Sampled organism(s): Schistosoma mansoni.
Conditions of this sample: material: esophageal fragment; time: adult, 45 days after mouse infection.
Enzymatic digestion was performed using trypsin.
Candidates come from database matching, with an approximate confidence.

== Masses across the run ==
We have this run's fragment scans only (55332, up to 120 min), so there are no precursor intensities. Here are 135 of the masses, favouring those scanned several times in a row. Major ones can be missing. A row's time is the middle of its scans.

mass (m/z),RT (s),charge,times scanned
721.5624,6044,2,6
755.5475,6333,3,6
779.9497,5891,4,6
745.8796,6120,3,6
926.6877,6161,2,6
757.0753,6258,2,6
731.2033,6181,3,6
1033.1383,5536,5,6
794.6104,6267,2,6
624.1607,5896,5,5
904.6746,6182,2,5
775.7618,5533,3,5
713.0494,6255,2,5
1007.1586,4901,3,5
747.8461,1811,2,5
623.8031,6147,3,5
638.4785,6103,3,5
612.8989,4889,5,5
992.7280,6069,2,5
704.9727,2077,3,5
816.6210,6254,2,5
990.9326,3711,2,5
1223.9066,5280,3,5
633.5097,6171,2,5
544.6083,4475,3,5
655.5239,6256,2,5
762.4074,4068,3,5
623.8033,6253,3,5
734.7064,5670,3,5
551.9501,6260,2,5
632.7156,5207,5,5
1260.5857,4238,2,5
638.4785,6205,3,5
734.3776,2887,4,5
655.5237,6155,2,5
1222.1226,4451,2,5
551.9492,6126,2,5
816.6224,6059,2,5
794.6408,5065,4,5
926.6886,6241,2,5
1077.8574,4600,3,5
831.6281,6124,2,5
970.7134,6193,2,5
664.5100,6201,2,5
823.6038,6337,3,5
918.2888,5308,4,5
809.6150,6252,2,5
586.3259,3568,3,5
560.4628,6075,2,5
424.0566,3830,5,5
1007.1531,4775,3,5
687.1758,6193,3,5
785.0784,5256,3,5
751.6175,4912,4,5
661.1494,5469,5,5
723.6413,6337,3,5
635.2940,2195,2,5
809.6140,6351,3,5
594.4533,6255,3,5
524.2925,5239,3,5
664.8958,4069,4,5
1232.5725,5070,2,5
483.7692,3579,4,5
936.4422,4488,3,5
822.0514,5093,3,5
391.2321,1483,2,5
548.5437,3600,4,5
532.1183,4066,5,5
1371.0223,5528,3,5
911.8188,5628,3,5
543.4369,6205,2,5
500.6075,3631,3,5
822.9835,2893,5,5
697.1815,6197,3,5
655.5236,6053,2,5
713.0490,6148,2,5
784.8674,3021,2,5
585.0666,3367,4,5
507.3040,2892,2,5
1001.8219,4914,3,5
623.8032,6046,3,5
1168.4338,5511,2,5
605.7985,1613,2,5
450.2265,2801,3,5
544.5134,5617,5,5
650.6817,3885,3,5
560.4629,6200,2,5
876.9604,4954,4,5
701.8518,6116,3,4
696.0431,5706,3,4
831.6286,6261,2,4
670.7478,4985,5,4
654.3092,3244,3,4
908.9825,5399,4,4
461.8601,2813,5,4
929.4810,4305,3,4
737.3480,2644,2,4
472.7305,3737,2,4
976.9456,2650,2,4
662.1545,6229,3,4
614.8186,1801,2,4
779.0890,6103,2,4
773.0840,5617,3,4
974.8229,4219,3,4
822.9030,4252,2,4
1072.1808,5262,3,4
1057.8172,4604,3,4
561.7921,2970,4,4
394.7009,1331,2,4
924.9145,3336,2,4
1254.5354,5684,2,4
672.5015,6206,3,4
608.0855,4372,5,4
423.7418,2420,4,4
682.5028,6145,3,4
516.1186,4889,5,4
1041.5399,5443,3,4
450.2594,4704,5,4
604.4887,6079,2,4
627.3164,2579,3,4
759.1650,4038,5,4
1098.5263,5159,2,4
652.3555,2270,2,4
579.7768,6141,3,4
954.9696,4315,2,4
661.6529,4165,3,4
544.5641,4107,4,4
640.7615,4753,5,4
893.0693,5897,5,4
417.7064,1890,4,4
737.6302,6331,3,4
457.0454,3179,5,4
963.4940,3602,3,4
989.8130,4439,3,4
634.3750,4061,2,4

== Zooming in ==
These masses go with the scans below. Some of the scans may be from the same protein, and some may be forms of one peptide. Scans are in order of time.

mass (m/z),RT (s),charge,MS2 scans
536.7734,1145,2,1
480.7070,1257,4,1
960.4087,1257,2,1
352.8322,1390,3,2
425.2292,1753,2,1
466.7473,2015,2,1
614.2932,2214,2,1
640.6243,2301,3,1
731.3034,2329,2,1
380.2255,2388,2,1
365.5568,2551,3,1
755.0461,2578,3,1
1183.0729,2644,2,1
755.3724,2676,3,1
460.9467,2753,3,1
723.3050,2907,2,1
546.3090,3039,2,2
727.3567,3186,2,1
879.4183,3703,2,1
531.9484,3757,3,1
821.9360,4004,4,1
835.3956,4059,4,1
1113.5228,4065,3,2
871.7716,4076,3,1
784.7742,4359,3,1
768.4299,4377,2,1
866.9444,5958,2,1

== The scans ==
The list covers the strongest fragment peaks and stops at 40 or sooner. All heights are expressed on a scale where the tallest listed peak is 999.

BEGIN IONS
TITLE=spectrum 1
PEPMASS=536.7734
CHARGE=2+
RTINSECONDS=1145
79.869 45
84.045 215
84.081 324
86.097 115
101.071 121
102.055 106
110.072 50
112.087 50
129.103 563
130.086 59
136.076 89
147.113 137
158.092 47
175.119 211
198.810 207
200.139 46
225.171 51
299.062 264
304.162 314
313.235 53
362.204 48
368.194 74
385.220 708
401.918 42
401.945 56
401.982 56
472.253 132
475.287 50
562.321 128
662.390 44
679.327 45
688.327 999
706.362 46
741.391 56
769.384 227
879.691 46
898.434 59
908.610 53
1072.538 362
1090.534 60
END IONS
Ions assigned:
  175.119 y1 +R
  304.162 y2 +E
  688.327 y6
  385.220 b3 +RID
  769.384 b7
  898.434 b8 +E
  158.092 y1-NH3
  368.194 b3-NH3
  741.391 a7
  1072.538 parent
  84.045 E-H2O immonium
  86.097 L/I immonium
  102.055 E immonium
  112.087 R-NH3 immonium
Candidate: RIDPSAEER, strong
Protein: Immunoglobulin-binding protein 1 (A0A5K4F7N6)

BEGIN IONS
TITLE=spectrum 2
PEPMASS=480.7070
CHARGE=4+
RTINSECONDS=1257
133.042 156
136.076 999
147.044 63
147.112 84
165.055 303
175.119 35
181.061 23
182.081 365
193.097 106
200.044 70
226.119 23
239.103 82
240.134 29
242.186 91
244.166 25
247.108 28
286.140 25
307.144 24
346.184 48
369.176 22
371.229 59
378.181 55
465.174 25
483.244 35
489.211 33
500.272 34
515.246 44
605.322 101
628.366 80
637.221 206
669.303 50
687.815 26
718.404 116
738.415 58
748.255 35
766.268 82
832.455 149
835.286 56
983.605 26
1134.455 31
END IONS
Ions assigned:
  182.081 y1 +Y
  239.103 y2 +G
  242.186 b2 +LK
  371.229 b3 +E
  500.272 b4 +E
  628.366 b5 +K
  483.244 b4-NH3
  738.415 b6-H2O
  687.815 b12-H2O²⁺
  226.119 internal QP
  465.174 internal PDHD
  515.246 internal EEKQ
  637.221 internal PDHDGD
  133.042 C(cam) immonium
  136.076 Y immonium
Candidate: LKEEKQPDHDGDEC[Carbamidomethyl]GY, strong
Protein: T-complex protein 1 subunit alpha (TCP-1A, Q94757)

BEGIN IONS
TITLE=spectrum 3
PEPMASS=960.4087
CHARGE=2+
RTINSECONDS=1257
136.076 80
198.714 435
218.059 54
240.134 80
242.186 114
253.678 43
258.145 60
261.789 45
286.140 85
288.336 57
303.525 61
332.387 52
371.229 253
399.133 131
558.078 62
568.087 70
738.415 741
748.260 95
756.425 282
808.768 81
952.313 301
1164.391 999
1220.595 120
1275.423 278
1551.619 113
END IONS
Ions assigned:
  399.133 y3 +C[Carbamidomethyl]GY
  952.313 y8
  1164.391 y10 +PD
  242.186 b2 +LK
  371.229 b3 +E
  756.425 b6 +EKQ
  1220.595 b10
  1275.423 y11-NH3
  738.415 b6-H2O
  218.059 internal C[Carbamidomethyl]G
  240.134 internal KE-H2O
  258.145 internal KE
  136.076 Y immonium
Candidate: LKEEKQPDHDGDEC[Carbamidomethyl]GY, strong
Protein: T-complex protein 1 subunit alpha (TCP-1A, Q94757)

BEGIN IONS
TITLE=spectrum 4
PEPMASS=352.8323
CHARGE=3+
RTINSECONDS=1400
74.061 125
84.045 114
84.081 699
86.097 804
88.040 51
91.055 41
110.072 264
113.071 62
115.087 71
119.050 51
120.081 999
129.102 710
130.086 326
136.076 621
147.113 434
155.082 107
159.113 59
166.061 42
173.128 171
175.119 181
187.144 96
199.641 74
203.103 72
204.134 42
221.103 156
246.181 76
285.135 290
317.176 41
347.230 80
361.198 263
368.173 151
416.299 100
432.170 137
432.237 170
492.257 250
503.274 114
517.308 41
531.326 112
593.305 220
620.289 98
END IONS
Ions assigned:
  147.113 y1 +K
  74.061 y1²⁺
  246.181 y2 +V
  347.230 y3 +T
  285.135 b2 +FH
  432.170 b3 +M[Oxidation]
  129.102 y1-H2O
  130.086 y1-NH3
  368.173 b3-CH4SO
  84.081 K-NH3 immonium
  88.040 D immonium
  110.072 H immonium
  120.081 F immonium
  136.076 Y immonium
Candidate: FHM[Oxidation]YDTVK, very strong
Protein: Succinate dehydrogenase [ubiquinone] flavoprotein subunit, mitochondrial (G4LY63)

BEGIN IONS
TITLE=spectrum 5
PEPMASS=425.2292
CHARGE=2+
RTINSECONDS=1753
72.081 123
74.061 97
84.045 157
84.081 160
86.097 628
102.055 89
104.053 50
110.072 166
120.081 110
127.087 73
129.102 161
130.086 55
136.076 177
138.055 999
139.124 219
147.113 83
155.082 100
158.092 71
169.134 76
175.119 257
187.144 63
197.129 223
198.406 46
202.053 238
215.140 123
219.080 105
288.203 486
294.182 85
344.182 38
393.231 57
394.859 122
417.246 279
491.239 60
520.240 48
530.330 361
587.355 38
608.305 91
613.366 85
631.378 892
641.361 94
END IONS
Ions assigned:
  175.119 y1 +R
  288.203 y2 +I
  417.246 y3 +E
  530.330 y4 +I
  631.378 y5 +T
  219.080 b2 +AM[Oxidation]
  158.092 y1-NH3
  613.366 y5-H2O
  155.082 b2-CH4SO
  393.231 parent-CH4SO²⁺
  187.144 internal TI-CO
  197.129 internal TI-H2O
  215.140 internal TI
  344.182 internal TIE
  74.061 T immonium
  84.045 E-H2O immonium
  86.097 L/I immonium
  102.055 E immonium
  104.053 M immonium
Candidate: AM[Oxidation]TIEIR, very strong
Protein: Succinate dehydrogenase [ubiquinone] flavoprotein subunit, mitochondrial (G4LY63)

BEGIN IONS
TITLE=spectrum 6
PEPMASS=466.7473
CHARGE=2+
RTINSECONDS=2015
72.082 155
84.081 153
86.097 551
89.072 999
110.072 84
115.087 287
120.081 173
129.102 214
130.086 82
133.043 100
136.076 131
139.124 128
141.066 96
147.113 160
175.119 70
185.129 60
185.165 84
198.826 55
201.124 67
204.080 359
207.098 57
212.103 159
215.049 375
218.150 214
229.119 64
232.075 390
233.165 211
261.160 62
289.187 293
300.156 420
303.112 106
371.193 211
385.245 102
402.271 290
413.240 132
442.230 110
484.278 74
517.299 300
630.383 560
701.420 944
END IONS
Ions assigned:
  147.113 y1 +K
  218.150 y2 +A
  289.187 y3 +A
  402.271 y4 +I
  517.299 y5 +D
  630.383 y6 +L
  701.420 y7 +A
  232.075 b2 +AC[Carbamidomethyl]
  303.112 b3 +A
  129.102 y1-H2O
  130.086 y1-NH3
  201.124 y2-NH3
  385.245 y4-NH3
  204.080 a2
  185.129 internal AL
  229.119 internal LD
  300.156 internal ALD
  371.193 internal DIAA
  413.240 internal ALDI
  84.081 K-NH3 immonium
  86.097 L/I immonium
  133.043 C(cam) immonium
Candidate: AC[Carbamidomethyl]ALDIAAK, very strong
Protein: Succinate dehydrogenase [ubiquinone] flavoprotein subunit, mitochondrial (G4LY63)

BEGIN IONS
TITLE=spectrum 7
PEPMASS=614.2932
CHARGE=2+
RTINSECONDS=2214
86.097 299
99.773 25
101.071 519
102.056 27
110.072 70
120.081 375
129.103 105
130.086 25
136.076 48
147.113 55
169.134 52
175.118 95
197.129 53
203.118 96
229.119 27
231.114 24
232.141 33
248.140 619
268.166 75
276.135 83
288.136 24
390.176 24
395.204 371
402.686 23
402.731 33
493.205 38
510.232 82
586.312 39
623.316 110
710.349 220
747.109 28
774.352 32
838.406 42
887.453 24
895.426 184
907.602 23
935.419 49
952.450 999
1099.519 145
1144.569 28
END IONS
Ions assigned:
  175.118 y1 +R
  232.141 y2 +G
  395.204 y3 +Y
  510.232 y4 +D
  623.316 y5 +I
  710.349 y6 +S
  838.406 y7 +Q
  895.426 y8 +G
  952.450 y9 +G
  1099.519 y10 +F
  276.135 b2 +[Carbamidomethyl]-AF
  390.176 b4 +GG
  493.205 y4-NH3
  935.419 y9-NH3
  101.071 a1
  248.140 a2
  229.119 internal ID
  86.097 L/I immonium
  120.081 F immonium
  136.076 Y immonium
Candidate: [Carbamidomethyl]-AFGGQSIDYGR, strong
Protein: Succinate dehydrogenase [ubiquinone] flavoprotein subunit, mitochondrial (G4LY63)

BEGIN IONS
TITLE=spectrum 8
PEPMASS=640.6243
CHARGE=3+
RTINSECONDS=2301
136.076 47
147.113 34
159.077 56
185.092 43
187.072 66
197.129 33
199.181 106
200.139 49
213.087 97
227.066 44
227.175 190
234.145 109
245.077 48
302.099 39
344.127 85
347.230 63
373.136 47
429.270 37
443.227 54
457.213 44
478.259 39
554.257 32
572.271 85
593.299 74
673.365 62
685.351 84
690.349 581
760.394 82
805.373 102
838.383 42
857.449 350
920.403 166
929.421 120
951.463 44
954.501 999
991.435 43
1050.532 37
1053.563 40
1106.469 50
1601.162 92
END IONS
Ions assigned:
  147.113 y1 +K
  234.145 y2 +S
  347.230 y3 +L
  593.299 y5 +DM
  690.349 y6 +P
  805.373 y7 +D
  920.403 y8 +D
  991.435 y9 +A
  1106.469 y10 +D
  200.139 b2 +AK
  443.227 b4 +QD
  572.271 b5 +E
  685.351 b6 +L
  929.421 b8 +ED
  554.257 b5-H2O
  302.099 internal DAD
  344.127 internal PDM
  373.136 internal QDE
  457.213 internal PDML
Candidate: AKQDELEDADDPDMLSK, very strong
Protein: Immunoglobulin-binding protein 1 (A0A5K4F7N6)
Probably mixed in: ILVPPSAASAPTR, charge 2, m/z 640.37; its peaks: b2 227.175, y7 673.365, y8 760.394, y9 857.449, y10 954.501, y11 1053.563

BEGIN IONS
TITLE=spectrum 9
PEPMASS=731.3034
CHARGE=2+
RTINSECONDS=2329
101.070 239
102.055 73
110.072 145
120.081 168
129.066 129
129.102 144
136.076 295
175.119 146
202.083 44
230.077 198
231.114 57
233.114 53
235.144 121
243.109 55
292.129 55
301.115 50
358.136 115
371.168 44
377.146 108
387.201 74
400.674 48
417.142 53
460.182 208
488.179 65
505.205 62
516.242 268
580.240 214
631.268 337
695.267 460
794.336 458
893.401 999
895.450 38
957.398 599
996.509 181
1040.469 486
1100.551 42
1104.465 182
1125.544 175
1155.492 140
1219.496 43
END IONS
Ions assigned:
  175.119 y1 +R
  580.240 y4 +EM[Oxidation]E
  695.267 y5 +D
  794.336 y6 +V
  957.398 y7 +Y
  1104.465 y8 +F
  1219.496 y9 +D
  129.066 b2 +GA
  243.109 b3 +N
  358.136 b4 +D
  505.205 b5 +F
  387.201 y3-CH4SO
  516.242 y4-CH4SO
  631.268 y5-CH4SO
  893.401 y7-CH4SO
  1040.469 y8-CH4SO
  1155.492 y9-CH4SO
  488.179 b5-NH3
  101.070 a2
  202.083 internal ND-CO
  230.077 internal ND
  301.115 internal AND
  377.146 internal NDF
  102.055 E immonium
  120.081 F immonium
  136.076 Y immonium
Candidate: GANDFYVDEM[Oxidation]ER, very strong
Protein: T-complex protein 1 subunit alpha (TCP-1A, Q94757)

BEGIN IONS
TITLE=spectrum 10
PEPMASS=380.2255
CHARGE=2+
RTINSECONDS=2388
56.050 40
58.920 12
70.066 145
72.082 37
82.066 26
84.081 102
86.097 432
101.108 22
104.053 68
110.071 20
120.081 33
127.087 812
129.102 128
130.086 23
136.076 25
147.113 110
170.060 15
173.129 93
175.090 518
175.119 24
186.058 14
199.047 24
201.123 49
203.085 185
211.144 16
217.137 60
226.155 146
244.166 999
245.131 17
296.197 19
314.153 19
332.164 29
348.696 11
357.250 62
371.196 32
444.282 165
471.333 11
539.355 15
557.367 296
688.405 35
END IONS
Ions assigned:
  147.113 y1 +K
  244.166 y2 +P
  357.250 y3 +I
  444.282 y4 +S
  557.367 y5 +L
  688.405 y6 +M
  203.085 b2 +AM
  129.102 y1-H2O
  130.086 y1-NH3
  226.155 y2-H2O
  539.355 y5-H2O
  175.090 a2
  173.129 internal LS-CO
  201.123 internal LS
  211.144 internal IP
  217.137 internal ML-CO
  245.131 internal ML
  314.153 internal MLS-H2O
  332.164 internal MLS
  70.066 P immonium
  84.081 K-NH3 immonium
  86.097 L/I immonium
  101.108 K immonium
  104.053 M immonium
Candidate: AMLSIPK, very strong
Protein: T-complex protein 1 subunit alpha (TCP-1A, Q94757)

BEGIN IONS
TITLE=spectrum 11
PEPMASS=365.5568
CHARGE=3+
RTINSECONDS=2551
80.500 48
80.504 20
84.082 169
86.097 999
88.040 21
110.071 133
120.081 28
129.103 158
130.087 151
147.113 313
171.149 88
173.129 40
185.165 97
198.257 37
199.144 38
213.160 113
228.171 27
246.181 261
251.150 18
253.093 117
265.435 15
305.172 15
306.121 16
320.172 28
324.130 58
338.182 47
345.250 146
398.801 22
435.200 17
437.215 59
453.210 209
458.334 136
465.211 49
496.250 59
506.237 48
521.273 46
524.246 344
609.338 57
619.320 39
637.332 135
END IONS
Ions assigned:
  147.113 y1 +K
  246.181 y2 +V
  345.250 y3 +V
  173.129 y3²⁺
  458.334 y4 +L
  338.182 b3 +SLH
  453.210 b4 +D
  524.246 b5 +A
  637.332 b6 +L
  129.103 y1-H2O
  130.087 y1-NH3
  228.171 y2-H2O
  320.172 b3-H2O
  435.200 b4-H2O
  506.237 b5-H2O
  619.320 b6-H2O
  496.250 a5
  609.338 a6
  171.149 internal VV-CO
  185.165 internal LV-CO
  199.144 internal VV
  213.160 internal LV
  251.150 internal LH
  253.093 internal HD
  324.130 internal HDA
  437.215 internal LHDA
  84.082 K-NH3 immonium
  86.097 L/I immonium
  88.040 D immonium
  110.071 H immonium
Candidate: SLHDALLVVK, very strong
Protein: T-complex protein 1 subunit alpha (TCP-1A, Q94757)

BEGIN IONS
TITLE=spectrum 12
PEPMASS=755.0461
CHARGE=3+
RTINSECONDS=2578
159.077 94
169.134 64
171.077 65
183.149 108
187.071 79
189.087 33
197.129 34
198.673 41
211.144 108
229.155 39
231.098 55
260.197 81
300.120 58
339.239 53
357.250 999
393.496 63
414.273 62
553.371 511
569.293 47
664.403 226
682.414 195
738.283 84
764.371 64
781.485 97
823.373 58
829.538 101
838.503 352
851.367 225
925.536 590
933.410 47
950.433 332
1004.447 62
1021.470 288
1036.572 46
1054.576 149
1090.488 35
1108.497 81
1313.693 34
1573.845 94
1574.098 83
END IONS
Ions assigned:
  260.197 y2 +LK
  357.250 y3 +P
  553.371 y5 +PV
  682.414 y6 +E
  781.485 y7 +V
  838.503 y8 +G
  925.536 y9 +S
  1054.576 y10 +E
  1313.693 y13 +AST
  187.071 b2 +GE
  738.283 b7
  851.367 b8 +L
  950.433 b9 +V
  1021.470 b10 +A
  1108.497 b11 +S
  339.239 y3-H2O
  664.403 y6-H2O
  1036.572 y10-H2O
  933.410 b9-NH3
  1004.447 b10-NH3
  1090.488 b11-H2O
  159.077 a2
  823.373 a8
  169.134 internal PV-CO
  171.077 internal ST-H2O
  183.149 internal PL-CO
  189.087 internal ST
  197.129 internal PV
  211.144 internal PL
  231.098 internal TE
Candidate: GENGENHLVASTESGVEPVPLK, very strong
Protein: Uncharacterized protein (A0A3Q0KMI6)

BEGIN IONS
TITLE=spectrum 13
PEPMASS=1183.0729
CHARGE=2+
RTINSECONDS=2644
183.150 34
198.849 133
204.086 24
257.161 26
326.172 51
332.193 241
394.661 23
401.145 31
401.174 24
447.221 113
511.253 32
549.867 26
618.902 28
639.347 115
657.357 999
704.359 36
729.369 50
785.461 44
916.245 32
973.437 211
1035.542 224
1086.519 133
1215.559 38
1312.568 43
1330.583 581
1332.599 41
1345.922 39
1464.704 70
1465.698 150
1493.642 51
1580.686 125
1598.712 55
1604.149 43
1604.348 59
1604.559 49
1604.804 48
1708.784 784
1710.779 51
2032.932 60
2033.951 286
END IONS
Ions assigned:
  332.193 y3 +GQK
  447.221 y4 +D
  657.357 y6 +PI
  785.461 y7 +K
  1035.542 y9 +YS
  973.437 b8
  1215.559 b10 +EL
  1330.583 b11 +D
  1493.642 b12 +Y
  1580.686 b13 +S
  1708.784 b14 +K
  2033.951 b17 +PID
  257.161 y2-H2O
  639.347 y6-H2O
  1312.568 b11-H2O
  326.172 internal PID
  511.253 internal PIDGQ
Candidate: EDFPNRVDELDYSKPIDGQK, strong
Protein: Succinate dehydrogenase [ubiquinone] flavoprotein subunit, mitochondrial (G4LY63)

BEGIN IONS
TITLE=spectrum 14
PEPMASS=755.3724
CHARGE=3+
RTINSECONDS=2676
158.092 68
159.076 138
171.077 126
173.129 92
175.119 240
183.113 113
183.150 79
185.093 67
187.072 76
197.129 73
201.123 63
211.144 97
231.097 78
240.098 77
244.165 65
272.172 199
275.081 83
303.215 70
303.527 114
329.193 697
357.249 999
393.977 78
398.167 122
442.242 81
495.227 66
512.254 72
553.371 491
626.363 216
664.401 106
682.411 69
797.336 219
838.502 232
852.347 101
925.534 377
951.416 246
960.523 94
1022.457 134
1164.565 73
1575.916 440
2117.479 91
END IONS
Against scan 12, this peptide measures about 0.98 Da heavier. The peaks in common include that scan's b2, y3, y5, y6, y8 and y9. Shifted by that mass: that scan's b8 to 852.347, b9 to 951.416, b10 to 1022.457.
Ions assigned:
  357.249 y3 +PLK
  553.371 y5 +PV
  682.411 y6 +E
  838.502 y8 +GV
  925.534 y9 +S
  187.072 b2 +GE
  852.347 b8
  951.416 b9 +V
  1022.457 b10 +A
  664.401 y6-H2O
  159.076 a2
  183.150 internal PL-CO
  197.129 internal PV
  211.144 internal PL
  231.097 internal TE
Candidate: GEN[Deamidated]GENHLVASTESGVEPVPLK, moderate or GENGEN[Deamidated]HLVASTESGVEPVPLK, very weak
Same sequence; the site is what is uncertain.
Protein: Uncharacterized protein (A0A3Q0KMI6)

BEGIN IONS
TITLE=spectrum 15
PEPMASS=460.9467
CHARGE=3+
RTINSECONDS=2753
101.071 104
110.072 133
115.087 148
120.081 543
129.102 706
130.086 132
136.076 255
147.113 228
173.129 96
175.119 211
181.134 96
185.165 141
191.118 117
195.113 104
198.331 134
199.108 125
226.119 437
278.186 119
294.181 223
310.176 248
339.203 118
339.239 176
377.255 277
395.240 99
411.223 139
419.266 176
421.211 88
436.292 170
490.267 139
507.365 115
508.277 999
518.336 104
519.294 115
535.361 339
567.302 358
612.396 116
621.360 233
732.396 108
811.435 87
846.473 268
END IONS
Ions assigned:
  147.113 y1 +K
  310.176 y2 +Y
  411.223 y3 +T
  508.277 y4 +P
  621.360 y5 +I
  846.473 y7 +PQ
  339.239 b3 +KLP
  436.292 b4 +P
  535.361 b5 +V
  129.102 y1-H2O
  130.086 y1-NH3
  490.267 y4-H2O
  732.396 y6-NH3
  419.266 b4-NH3
  518.336 b5-NH3
  507.365 a5
  195.113 internal PP
  199.108 internal PT
  226.119 internal PQ
  294.181 internal PPV
  339.203 internal PQI
  519.294 internal PPVPQ
  101.071 Q immonium
  136.076 Y immonium
Candidate: KLPPVPQIPTYK, very strong
Protein: Uncharacterized protein (A0A3Q0KMI6)

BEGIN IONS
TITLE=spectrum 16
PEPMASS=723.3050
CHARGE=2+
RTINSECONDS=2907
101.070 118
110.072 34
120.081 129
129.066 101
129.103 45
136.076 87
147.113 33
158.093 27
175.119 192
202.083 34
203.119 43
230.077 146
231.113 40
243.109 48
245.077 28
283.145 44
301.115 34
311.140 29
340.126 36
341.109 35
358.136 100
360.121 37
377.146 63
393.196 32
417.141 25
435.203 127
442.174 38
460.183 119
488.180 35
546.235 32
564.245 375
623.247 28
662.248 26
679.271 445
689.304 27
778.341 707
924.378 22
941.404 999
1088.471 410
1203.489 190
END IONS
Against scan 9, the neutral mass is about 16.00 Da lighter. Shared peaks include that scan's b2, b3, b4 and y1. Shifted by that mass: scan 9's y4 to 564.245, y5 to 679.271, y6 to 778.341, y7 to 941.404, y8 to 1088.471.
Ions assigned:
  175.119 y1 +R
  435.203 y3 +ME
  564.245 y4 +E
  679.271 y5 +D
  778.341 y6 +V
  941.404 y7 +Y
  1088.471 y8 +F
  1203.489 y9 +D
  129.066 b2 +GA
  243.109 b3 +N
  358.136 b4 +D
  158.093 y1-NH3
  546.235 y4-H2O
  662.248 y5-NH3
  924.378 y7-NH3
  340.126 b4-H2O
  341.109 b4-NH3
  488.180 b5-NH3
  101.070 a2
  202.083 internal ND-CO
  230.077 internal ND
  245.077 internal DE
  283.145 internal FY-CO
  301.115 internal AND
  311.140 internal FY
  377.146 internal NDF
  120.081 F immonium
  136.076 Y immonium
Candidate: GANDFYVDEMER, very strong
Protein: T-complex protein 1 subunit alpha (TCP-1A, Q94757)

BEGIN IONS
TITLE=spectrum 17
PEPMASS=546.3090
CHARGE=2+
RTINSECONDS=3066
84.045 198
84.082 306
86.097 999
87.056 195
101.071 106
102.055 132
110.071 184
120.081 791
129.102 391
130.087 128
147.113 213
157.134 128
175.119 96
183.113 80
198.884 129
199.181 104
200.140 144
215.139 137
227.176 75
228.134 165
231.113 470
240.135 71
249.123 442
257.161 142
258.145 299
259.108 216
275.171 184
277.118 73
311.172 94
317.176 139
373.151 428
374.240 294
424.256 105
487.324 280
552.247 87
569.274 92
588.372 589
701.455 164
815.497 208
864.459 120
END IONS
Ions assigned:
  147.113 y1 +K
  275.171 y2 +Q
  374.240 y3 +V
  487.324 y4 +L
  588.372 y5 +T
  701.455 y6 +L
  815.497 y7 +N
  277.118 b2 +EF
  129.102 y1-H2O
  130.087 y1-NH3
  257.161 y2-H2O
  258.145 y2-NH3
  259.108 b2-H2O
  373.151 b3-H2O
  102.055 a1
  249.123 a2
  200.140 internal NL-CO
  215.139 internal LT
  228.134 internal NL
  84.045 E-H2O immonium
  84.082 K-NH3 immonium
  86.097 L/I immonium
  87.056 N immonium
  101.071 Q immonium
  120.081 F immonium
Candidate: EFNLTLVQK, very strong
Protein: Immunoglobulin-binding protein 1 (A0A5K4F7N6)

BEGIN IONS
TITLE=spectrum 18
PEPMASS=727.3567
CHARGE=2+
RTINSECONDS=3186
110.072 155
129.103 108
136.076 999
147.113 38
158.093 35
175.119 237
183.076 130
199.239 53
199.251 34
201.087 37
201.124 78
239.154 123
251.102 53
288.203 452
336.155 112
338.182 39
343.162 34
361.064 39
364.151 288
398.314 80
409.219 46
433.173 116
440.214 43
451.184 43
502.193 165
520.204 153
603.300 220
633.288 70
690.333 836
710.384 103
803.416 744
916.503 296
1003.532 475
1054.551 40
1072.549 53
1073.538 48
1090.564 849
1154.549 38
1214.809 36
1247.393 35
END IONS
Ions assigned:
  175.119 y1 +R
  338.182 y2 +Y
  409.219 y3 +A
  603.300 y5 +GH
  690.333 y6 +S
  803.416 y7 +L
  916.503 y8 +L
  1003.532 y9 +S
  1090.564 y10 +S
  201.087 b2 +[Acetyl]-SA
  364.151 b3 +Y
  451.184 b4 +S
  158.093 y1-NH3
  1072.549 y10-H2O
  1073.538 y10-NH3
  183.076 b2-H2O
  433.173 b4-H2O
  520.204 b5-H2O
  633.288 b6-H2O
  336.155 a3
  201.124 internal SL
  251.102 internal YS
  110.072 H immonium
  136.076 Y immonium
Candidate: [Acetyl]-SAYSSLLSGHAYR, very strong
Protein: Phosphatidylinositol-3-phosphatase (A0A3Q0KII4)

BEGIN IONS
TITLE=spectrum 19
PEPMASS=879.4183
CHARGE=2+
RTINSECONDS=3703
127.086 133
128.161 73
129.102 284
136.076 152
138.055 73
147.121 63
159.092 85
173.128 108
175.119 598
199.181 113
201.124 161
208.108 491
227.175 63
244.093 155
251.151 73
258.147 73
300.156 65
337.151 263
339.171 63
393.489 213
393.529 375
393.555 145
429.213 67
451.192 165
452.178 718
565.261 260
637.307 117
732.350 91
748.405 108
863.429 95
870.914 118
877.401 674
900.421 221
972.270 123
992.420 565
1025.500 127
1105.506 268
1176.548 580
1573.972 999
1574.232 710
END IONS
Ions assigned:
  175.119 y1 +R
  877.401 y6
  992.420 y7 +D
  1105.506 y8 +I
  1176.548 y9 +A
  208.108 b2-H2O
  337.151 b3-NH3
  451.192 b4-H2O
  452.178 b4-NH3
  565.261 b5-NH3
  748.405 b7-H2O
  863.429 b8-H2O
  244.093 internal QD
  300.156 internal DIA
  159.092 W immonium
Candidate: QPQDIAIDWIQC[Carbamidomethyl]DR, strong
Protein: FHA domain-containing protein (A0A5K4F323)

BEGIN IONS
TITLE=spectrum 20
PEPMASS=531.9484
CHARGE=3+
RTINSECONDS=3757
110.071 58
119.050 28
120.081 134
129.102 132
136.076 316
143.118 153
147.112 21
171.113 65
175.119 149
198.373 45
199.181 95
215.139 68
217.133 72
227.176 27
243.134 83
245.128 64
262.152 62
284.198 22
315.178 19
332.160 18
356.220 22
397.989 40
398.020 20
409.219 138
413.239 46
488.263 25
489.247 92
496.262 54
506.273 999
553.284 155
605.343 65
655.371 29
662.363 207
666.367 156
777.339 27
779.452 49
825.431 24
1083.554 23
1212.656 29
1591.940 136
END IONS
Ions assigned:
  175.119 y1 +R
  262.152 y2 +S
  409.219 y3 +F
  506.273 y4 +P
  605.343 y5 +V
  662.363 y6 +G
  825.431 y7 +Y
  171.113 b2 +AV
  284.198 b3 +I
  413.239 b4 +E
  655.371 b6 +LE
  245.128 y2-NH3
  488.263 y4-H2O
  489.247 y4-NH3
  143.118 a2
  215.139 internal IE-CO
  243.134 internal IE
  332.160 internal PFS
  356.220 internal IEL
  120.081 F immonium
  136.076 Y immonium
Candidate: AVIELENYGVPFSR, very strong
Protein: Succinate dehydrogenase [ubiquinone] flavoprotein subunit, mitochondrial (G4LY63)

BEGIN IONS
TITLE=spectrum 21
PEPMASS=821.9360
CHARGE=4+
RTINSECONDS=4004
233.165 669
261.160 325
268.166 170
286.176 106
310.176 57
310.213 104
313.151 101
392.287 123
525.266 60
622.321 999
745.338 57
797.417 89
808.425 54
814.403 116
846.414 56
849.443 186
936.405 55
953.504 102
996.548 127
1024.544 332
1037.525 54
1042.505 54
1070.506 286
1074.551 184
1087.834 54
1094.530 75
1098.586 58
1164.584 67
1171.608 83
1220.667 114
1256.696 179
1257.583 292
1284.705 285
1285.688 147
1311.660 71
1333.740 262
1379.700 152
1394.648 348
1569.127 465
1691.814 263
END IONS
Ions assigned:
  310.176 y2 +YK
  525.266 y4 +TN
  622.321 y5 +P
  849.443 y8 +GGI
  1094.530 y10 +NM
  1257.583 y11 +Y
  1394.648 y12 +H
  1691.814 y15 +PTV
  846.414 y15²⁺
  261.160 b2 +IF
  1074.551 b10
  1171.608 b11 +P
  1284.705 b12 +I
  233.165 a2
  1256.696 a12
  268.166 internal GIP
  310.213 internal IPV
  313.151 internal PTN
Candidate: IFAGVDVTRDPIPVLPTVHYNMGGIPTNYK, strong
Protein: Succinate dehydrogenase [ubiquinone] flavoprotein subunit, mitochondrial (G4LY63)

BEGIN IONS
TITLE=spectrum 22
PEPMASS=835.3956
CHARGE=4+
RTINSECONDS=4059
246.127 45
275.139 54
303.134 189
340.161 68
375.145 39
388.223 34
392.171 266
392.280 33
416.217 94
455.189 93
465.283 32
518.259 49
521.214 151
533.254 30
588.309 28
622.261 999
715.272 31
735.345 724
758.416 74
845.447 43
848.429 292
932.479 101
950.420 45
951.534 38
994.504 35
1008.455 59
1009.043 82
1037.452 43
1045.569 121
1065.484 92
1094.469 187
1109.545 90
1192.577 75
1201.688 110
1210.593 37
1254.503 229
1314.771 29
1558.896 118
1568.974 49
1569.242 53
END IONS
Ions assigned:
  392.171 y3 +GC[Carbamidomethyl]R
  521.214 y4 +E
  622.261 y5 +T
  735.345 y6 +I
  848.429 y7 +L
  1008.455 y8 +C[Carbamidomethyl]
  1065.484 y9 +G
  375.145 y3-NH3
  340.161 internal PNQ
  455.189 internal PNQD
  715.272 internal PNQDME
Candidate: AGLPNQDMEFVQFHPTGIYGAGC[Carbamidomethyl]LITEGC[Carbamidomethyl]R, weak
Protein: Succinate dehydrogenase [ubiquinone] flavoprotein subunit, mitochondrial (G4LY63), if the peptide is right

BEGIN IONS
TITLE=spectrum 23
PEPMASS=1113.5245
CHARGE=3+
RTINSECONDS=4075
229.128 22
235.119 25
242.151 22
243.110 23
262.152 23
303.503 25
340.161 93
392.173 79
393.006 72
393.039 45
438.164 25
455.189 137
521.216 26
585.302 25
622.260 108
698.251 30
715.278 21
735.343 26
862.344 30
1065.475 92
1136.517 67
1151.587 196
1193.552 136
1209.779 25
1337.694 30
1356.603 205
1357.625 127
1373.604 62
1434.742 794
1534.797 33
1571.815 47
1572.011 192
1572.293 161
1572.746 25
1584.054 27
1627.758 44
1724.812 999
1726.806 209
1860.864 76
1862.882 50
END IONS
Ions assigned:
  392.173 y3 +GC[Carbamidomethyl]R
  521.216 y4 +E
  622.260 y5 +T
  735.343 y6 +I
  1065.475 y9 +GC[Carbamidomethyl]L
  1136.517 y10 +A
  1193.552 y11 +G
  1356.603 y12 +Y
  1627.758 y15 +TGI
  1724.812 y16 +P
  242.151 b3 +AGL
  235.119 internal HP
  243.110 internal NQ
  340.161 internal PNQ
  455.189 internal PNQD
Candidate: AGLPNQDMEFVQFHPTGIYGAGC[Carbamidomethyl]LITEGC[Carbamidomethyl]R, strong
Protein: Succinate dehydrogenase [ubiquinone] flavoprotein subunit, mitochondrial (G4LY63)

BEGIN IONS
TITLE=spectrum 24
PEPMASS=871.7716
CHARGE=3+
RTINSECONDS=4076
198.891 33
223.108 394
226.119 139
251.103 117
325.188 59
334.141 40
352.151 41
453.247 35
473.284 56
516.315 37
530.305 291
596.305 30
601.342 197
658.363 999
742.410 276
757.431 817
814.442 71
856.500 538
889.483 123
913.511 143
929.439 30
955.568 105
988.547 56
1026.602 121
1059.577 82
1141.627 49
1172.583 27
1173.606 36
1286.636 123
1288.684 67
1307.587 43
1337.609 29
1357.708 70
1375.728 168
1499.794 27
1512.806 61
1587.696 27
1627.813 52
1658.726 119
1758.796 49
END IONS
Ions assigned:
  473.284 y5
  530.305 y6 +G
  601.342 y7 +A
  658.363 y8 +G
  757.431 y9 +V
  856.500 y10 +V
  955.568 y11 +V
  1026.602 y12 +A
  1141.627 y13 +D
  1375.728 y15 +SF
  1512.806 y16 +H
  1627.813 y17 +D
  251.103 b2 +SY
  352.151 b3 +T
  1587.696 b14
  1658.726 b15 +A
  334.141 b3-H2O
  1307.587 b12-H2O
  223.108 a2
Candidate: SYTSGYTIIDHSFDAVVVGAGGAGLR, very strong
Protein: Succinate dehydrogenase [ubiquinone] flavoprotein subunit, mitochondrial (G4LY63)

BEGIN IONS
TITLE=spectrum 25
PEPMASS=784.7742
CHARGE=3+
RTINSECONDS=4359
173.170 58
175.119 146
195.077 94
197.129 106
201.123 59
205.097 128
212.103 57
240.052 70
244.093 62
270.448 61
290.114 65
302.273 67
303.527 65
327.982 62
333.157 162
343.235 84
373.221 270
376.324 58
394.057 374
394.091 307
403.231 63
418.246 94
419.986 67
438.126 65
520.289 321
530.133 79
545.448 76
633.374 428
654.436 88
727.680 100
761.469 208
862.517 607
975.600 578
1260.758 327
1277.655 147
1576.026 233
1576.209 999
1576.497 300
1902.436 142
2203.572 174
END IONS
Ions assigned:
  175.119 y1 +R
  373.221 y3 +PT
  520.289 y4 +F
  633.374 y5 +L
  761.469 y6 +K
  862.517 y7 +T
  975.600 y8 +I
  333.157 b4
  205.097 internal GF
  244.093 internal NE
  343.235 internal ITK
Candidate: AGFGLANEGFKTAIITKLFPTR, strong
Protein: Succinate dehydrogenase [ubiquinone] flavoprotein subunit, mitochondrial (G4LY63)

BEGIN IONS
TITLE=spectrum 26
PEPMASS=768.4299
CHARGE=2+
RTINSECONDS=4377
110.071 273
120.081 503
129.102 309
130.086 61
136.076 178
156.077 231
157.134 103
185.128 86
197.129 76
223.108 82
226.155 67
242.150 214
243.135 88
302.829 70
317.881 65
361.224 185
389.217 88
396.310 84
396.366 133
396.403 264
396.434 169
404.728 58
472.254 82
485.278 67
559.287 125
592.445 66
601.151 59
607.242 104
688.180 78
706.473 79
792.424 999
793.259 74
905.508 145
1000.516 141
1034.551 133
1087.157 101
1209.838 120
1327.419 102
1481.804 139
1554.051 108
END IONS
Ions assigned:
  792.424 y7
  905.508 y8 +L
  1034.551 y9 +E
  185.128 b2 +LA
  242.150 b3 +G
  389.217 b4 +F
  129.102 y1-H2O
  130.086 y1-NH3
  157.134 a2
  361.224 a4
  559.287 internal PSNFL
  120.081 F immonium
Candidate: LAGFIELPSNFLSK, strong
Protein: CST complex subunit CTC1 (A0A3Q0KKL1)

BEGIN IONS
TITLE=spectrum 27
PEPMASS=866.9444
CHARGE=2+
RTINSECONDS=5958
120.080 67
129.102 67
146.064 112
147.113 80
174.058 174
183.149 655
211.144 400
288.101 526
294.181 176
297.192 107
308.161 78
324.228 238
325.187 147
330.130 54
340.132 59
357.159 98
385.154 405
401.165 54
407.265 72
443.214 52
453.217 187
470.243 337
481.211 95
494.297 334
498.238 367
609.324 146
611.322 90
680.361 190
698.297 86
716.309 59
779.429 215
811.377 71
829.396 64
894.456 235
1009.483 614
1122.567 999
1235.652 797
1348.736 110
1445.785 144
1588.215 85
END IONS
Ions assigned:
  147.113 y1 +K
  294.181 y2 +F
  407.265 y3 +L
  494.297 y4 +S
  609.324 y5 +D
  680.361 y6 +A
  779.429 y7 +V
  894.456 y8 +D
  1009.483 y9 +D
  1122.567 y10 +I
  1235.652 y11 +I
  1348.736 y12 +I
  1445.785 y13 +P
  174.058 b1 +[Acetyl]-M
  288.101 b2 +N
  385.154 b3 +P
  498.238 b4 +I
  611.322 b5 +I
  129.102 y1-H2O
  481.211 b4-NH3
  146.064 a1
  357.159 a3
  470.243 a4
  183.149 internal PI-CO
  211.144 internal PI
  324.228 internal PII
  325.187 internal NPI
  330.130 internal DDV
  401.165 internal DDVA
  443.214 internal IDDV
  120.080 F immonium
Candidate: [Acetyl]-MNPIIIDDVADSLFK, very strong
Protein: Trimeric intracellular cation channel type B (A0A3Q0KD79)

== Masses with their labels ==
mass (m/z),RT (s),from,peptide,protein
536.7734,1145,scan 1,RIDPSAEER,Immunoglobulin-binding protein 1 (A0A5K4F7N6)
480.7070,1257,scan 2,LKEEKQPDHDGDEC[Carbamidomethyl]GY,TCP-1A
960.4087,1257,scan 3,LKEEKQPDHDGDEC[Carbamidomethyl]GY,TCP-1A
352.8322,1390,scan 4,FHM[Oxidation]YDTVK,"Succinate dehydrogenase [ubiquinone] flavoprotein subunit, mitochondrial (G4LY63)"
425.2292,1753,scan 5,AM[Oxidation]TIEIR,"Succinate dehydrogenase [ubiquinone] flavoprotein subunit, mitochondrial (G4LY63)"
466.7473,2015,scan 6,AC[Carbamidomethyl]ALDIAAK,"Succinate dehydrogenase [ubiquinone] flavoprotein subunit, mitochondrial (G4LY63)"
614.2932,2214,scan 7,[Carbamidomethyl]-AFGGQSIDYGR,"Succinate dehydrogenase [ubiquinone] flavoprotein subunit, mitochondrial (G4LY63)"
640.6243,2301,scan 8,AKQDELEDADDPDMLSK,Immunoglobulin-binding protein 1 (A0A5K4F7N6)
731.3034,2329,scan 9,GANDFYVDEM[Oxidation]ER,TCP-1A
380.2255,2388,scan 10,AMLSIPK,TCP-1A
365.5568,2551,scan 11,SLHDALLVVK,TCP-1A
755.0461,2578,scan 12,GENGENHLVASTESGVEPVPLK,Uncharacterized protein (A0A3Q0KMI6)
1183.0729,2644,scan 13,EDFPNRVDELDYSKPIDGQK,"Succinate dehydrogenase [ubiquinone] flavoprotein subunit, mitochondrial (G4LY63)"
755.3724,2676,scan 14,GEN[Deamidated]GENHLVASTESGVEPVPLK (site uncertain),Uncharacterized protein (A0A3Q0KMI6)
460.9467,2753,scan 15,KLPPVPQIPTYK,Uncharacterized protein (A0A3Q0KMI6)
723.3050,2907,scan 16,GANDFYVDEMER,TCP-1A
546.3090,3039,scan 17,EFNLTLVQK,Immunoglobulin-binding protein 1 (A0A5K4F7N6)
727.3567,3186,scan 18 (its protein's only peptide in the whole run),[Acetyl]-SAYSSLLSGHAYR,Phosphatidylinositol-3-phosphatase (A0A3Q0KII4) (rests on one peptide)
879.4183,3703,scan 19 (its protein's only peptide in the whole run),QPQDIAIDWIQC[Carbamidomethyl]DR,FHA domain-containing protein (A0A5K4F323) (rests on one peptide)
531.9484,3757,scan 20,AVIELENYGVPFSR,"Succinate dehydrogenase [ubiquinone] flavoprotein subunit, mitochondrial (G4LY63)"
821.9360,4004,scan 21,IFAGVDVTRDPIPVLPTVHYNMGGIPTNYK,"Succinate dehydrogenase [ubiquinone] flavoprotein subunit, mitochondrial (G4LY63)"
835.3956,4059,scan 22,AGLPNQDMEFVQFHPTGIYGAGC[Carbamidomethyl]LITEGC[Carbamidomethyl]R (uncertain),"Succinate dehydrogenase [ubiquinone] flavoprotein subunit, mitochondrial (G4LY63), if the peptide is right"
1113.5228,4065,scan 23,AGLPNQDMEFVQFHPTGIYGAGC[Carbamidomethyl]LITEGC[Carbamidomethyl]R,"Succinate dehydrogenase [ubiquinone] flavoprotein subunit, mitochondrial (G4LY63)"
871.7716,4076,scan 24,SYTSGYTIIDHSFDAVVVGAGGAGLR,"Succinate dehydrogenase [ubiquinone] flavoprotein subunit, mitochondrial (G4LY63)"
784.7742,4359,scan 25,AGFGLANEGFKTAIITKLFPTR,"Succinate dehydrogenase [ubiquinone] flavoprotein subunit, mitochondrial (G4LY63)"
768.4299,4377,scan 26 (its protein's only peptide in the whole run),LAGFIELPSNFLSK,CST complex subunit CTC1 (A0A3Q0KKL1) (rests on one peptide)
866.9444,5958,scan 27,[Acetyl]-MNPIIIDDVADSLFK,Trimeric intracellular cation channel type B (A0A3Q0KD79)

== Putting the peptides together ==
- Scans 1, 8 and 17: 3 peptides of Immunoglobulin-binding protein 1 (A0A5K4F7N6). These scans cover residues 175-183, 278-286 and 294-310 of its 332 residues.
- Scans 2, 3, 9, 10, 11 and 16: 4 peptides of T-complex protein 1 subunit alpha (TCP-1A, Q94757). These scans cover residues 376-397, 441-447 and 530-545 of its 545 residues.
- Scans 4, 5, 6, 7, 13, 20, 21, 23, 24 and 25: 10 peptides of Succinate dehydrogenase [ubiquinone] flavoprotein subunit, mitochondrial (G4LY63). These scans cover residues 33-80, 104-111, 132-145, 155-165, 266-295, 329-335, 372-401, 451-459 and 581-600 of its 650 residues. Scan 22 may belong here too.
- Scans 12, 14 and 15: 2 peptides of Uncharacterized protein (A0A3Q0KMI6). These scans cover residues 172-193 and 197-208 of its 233 residues.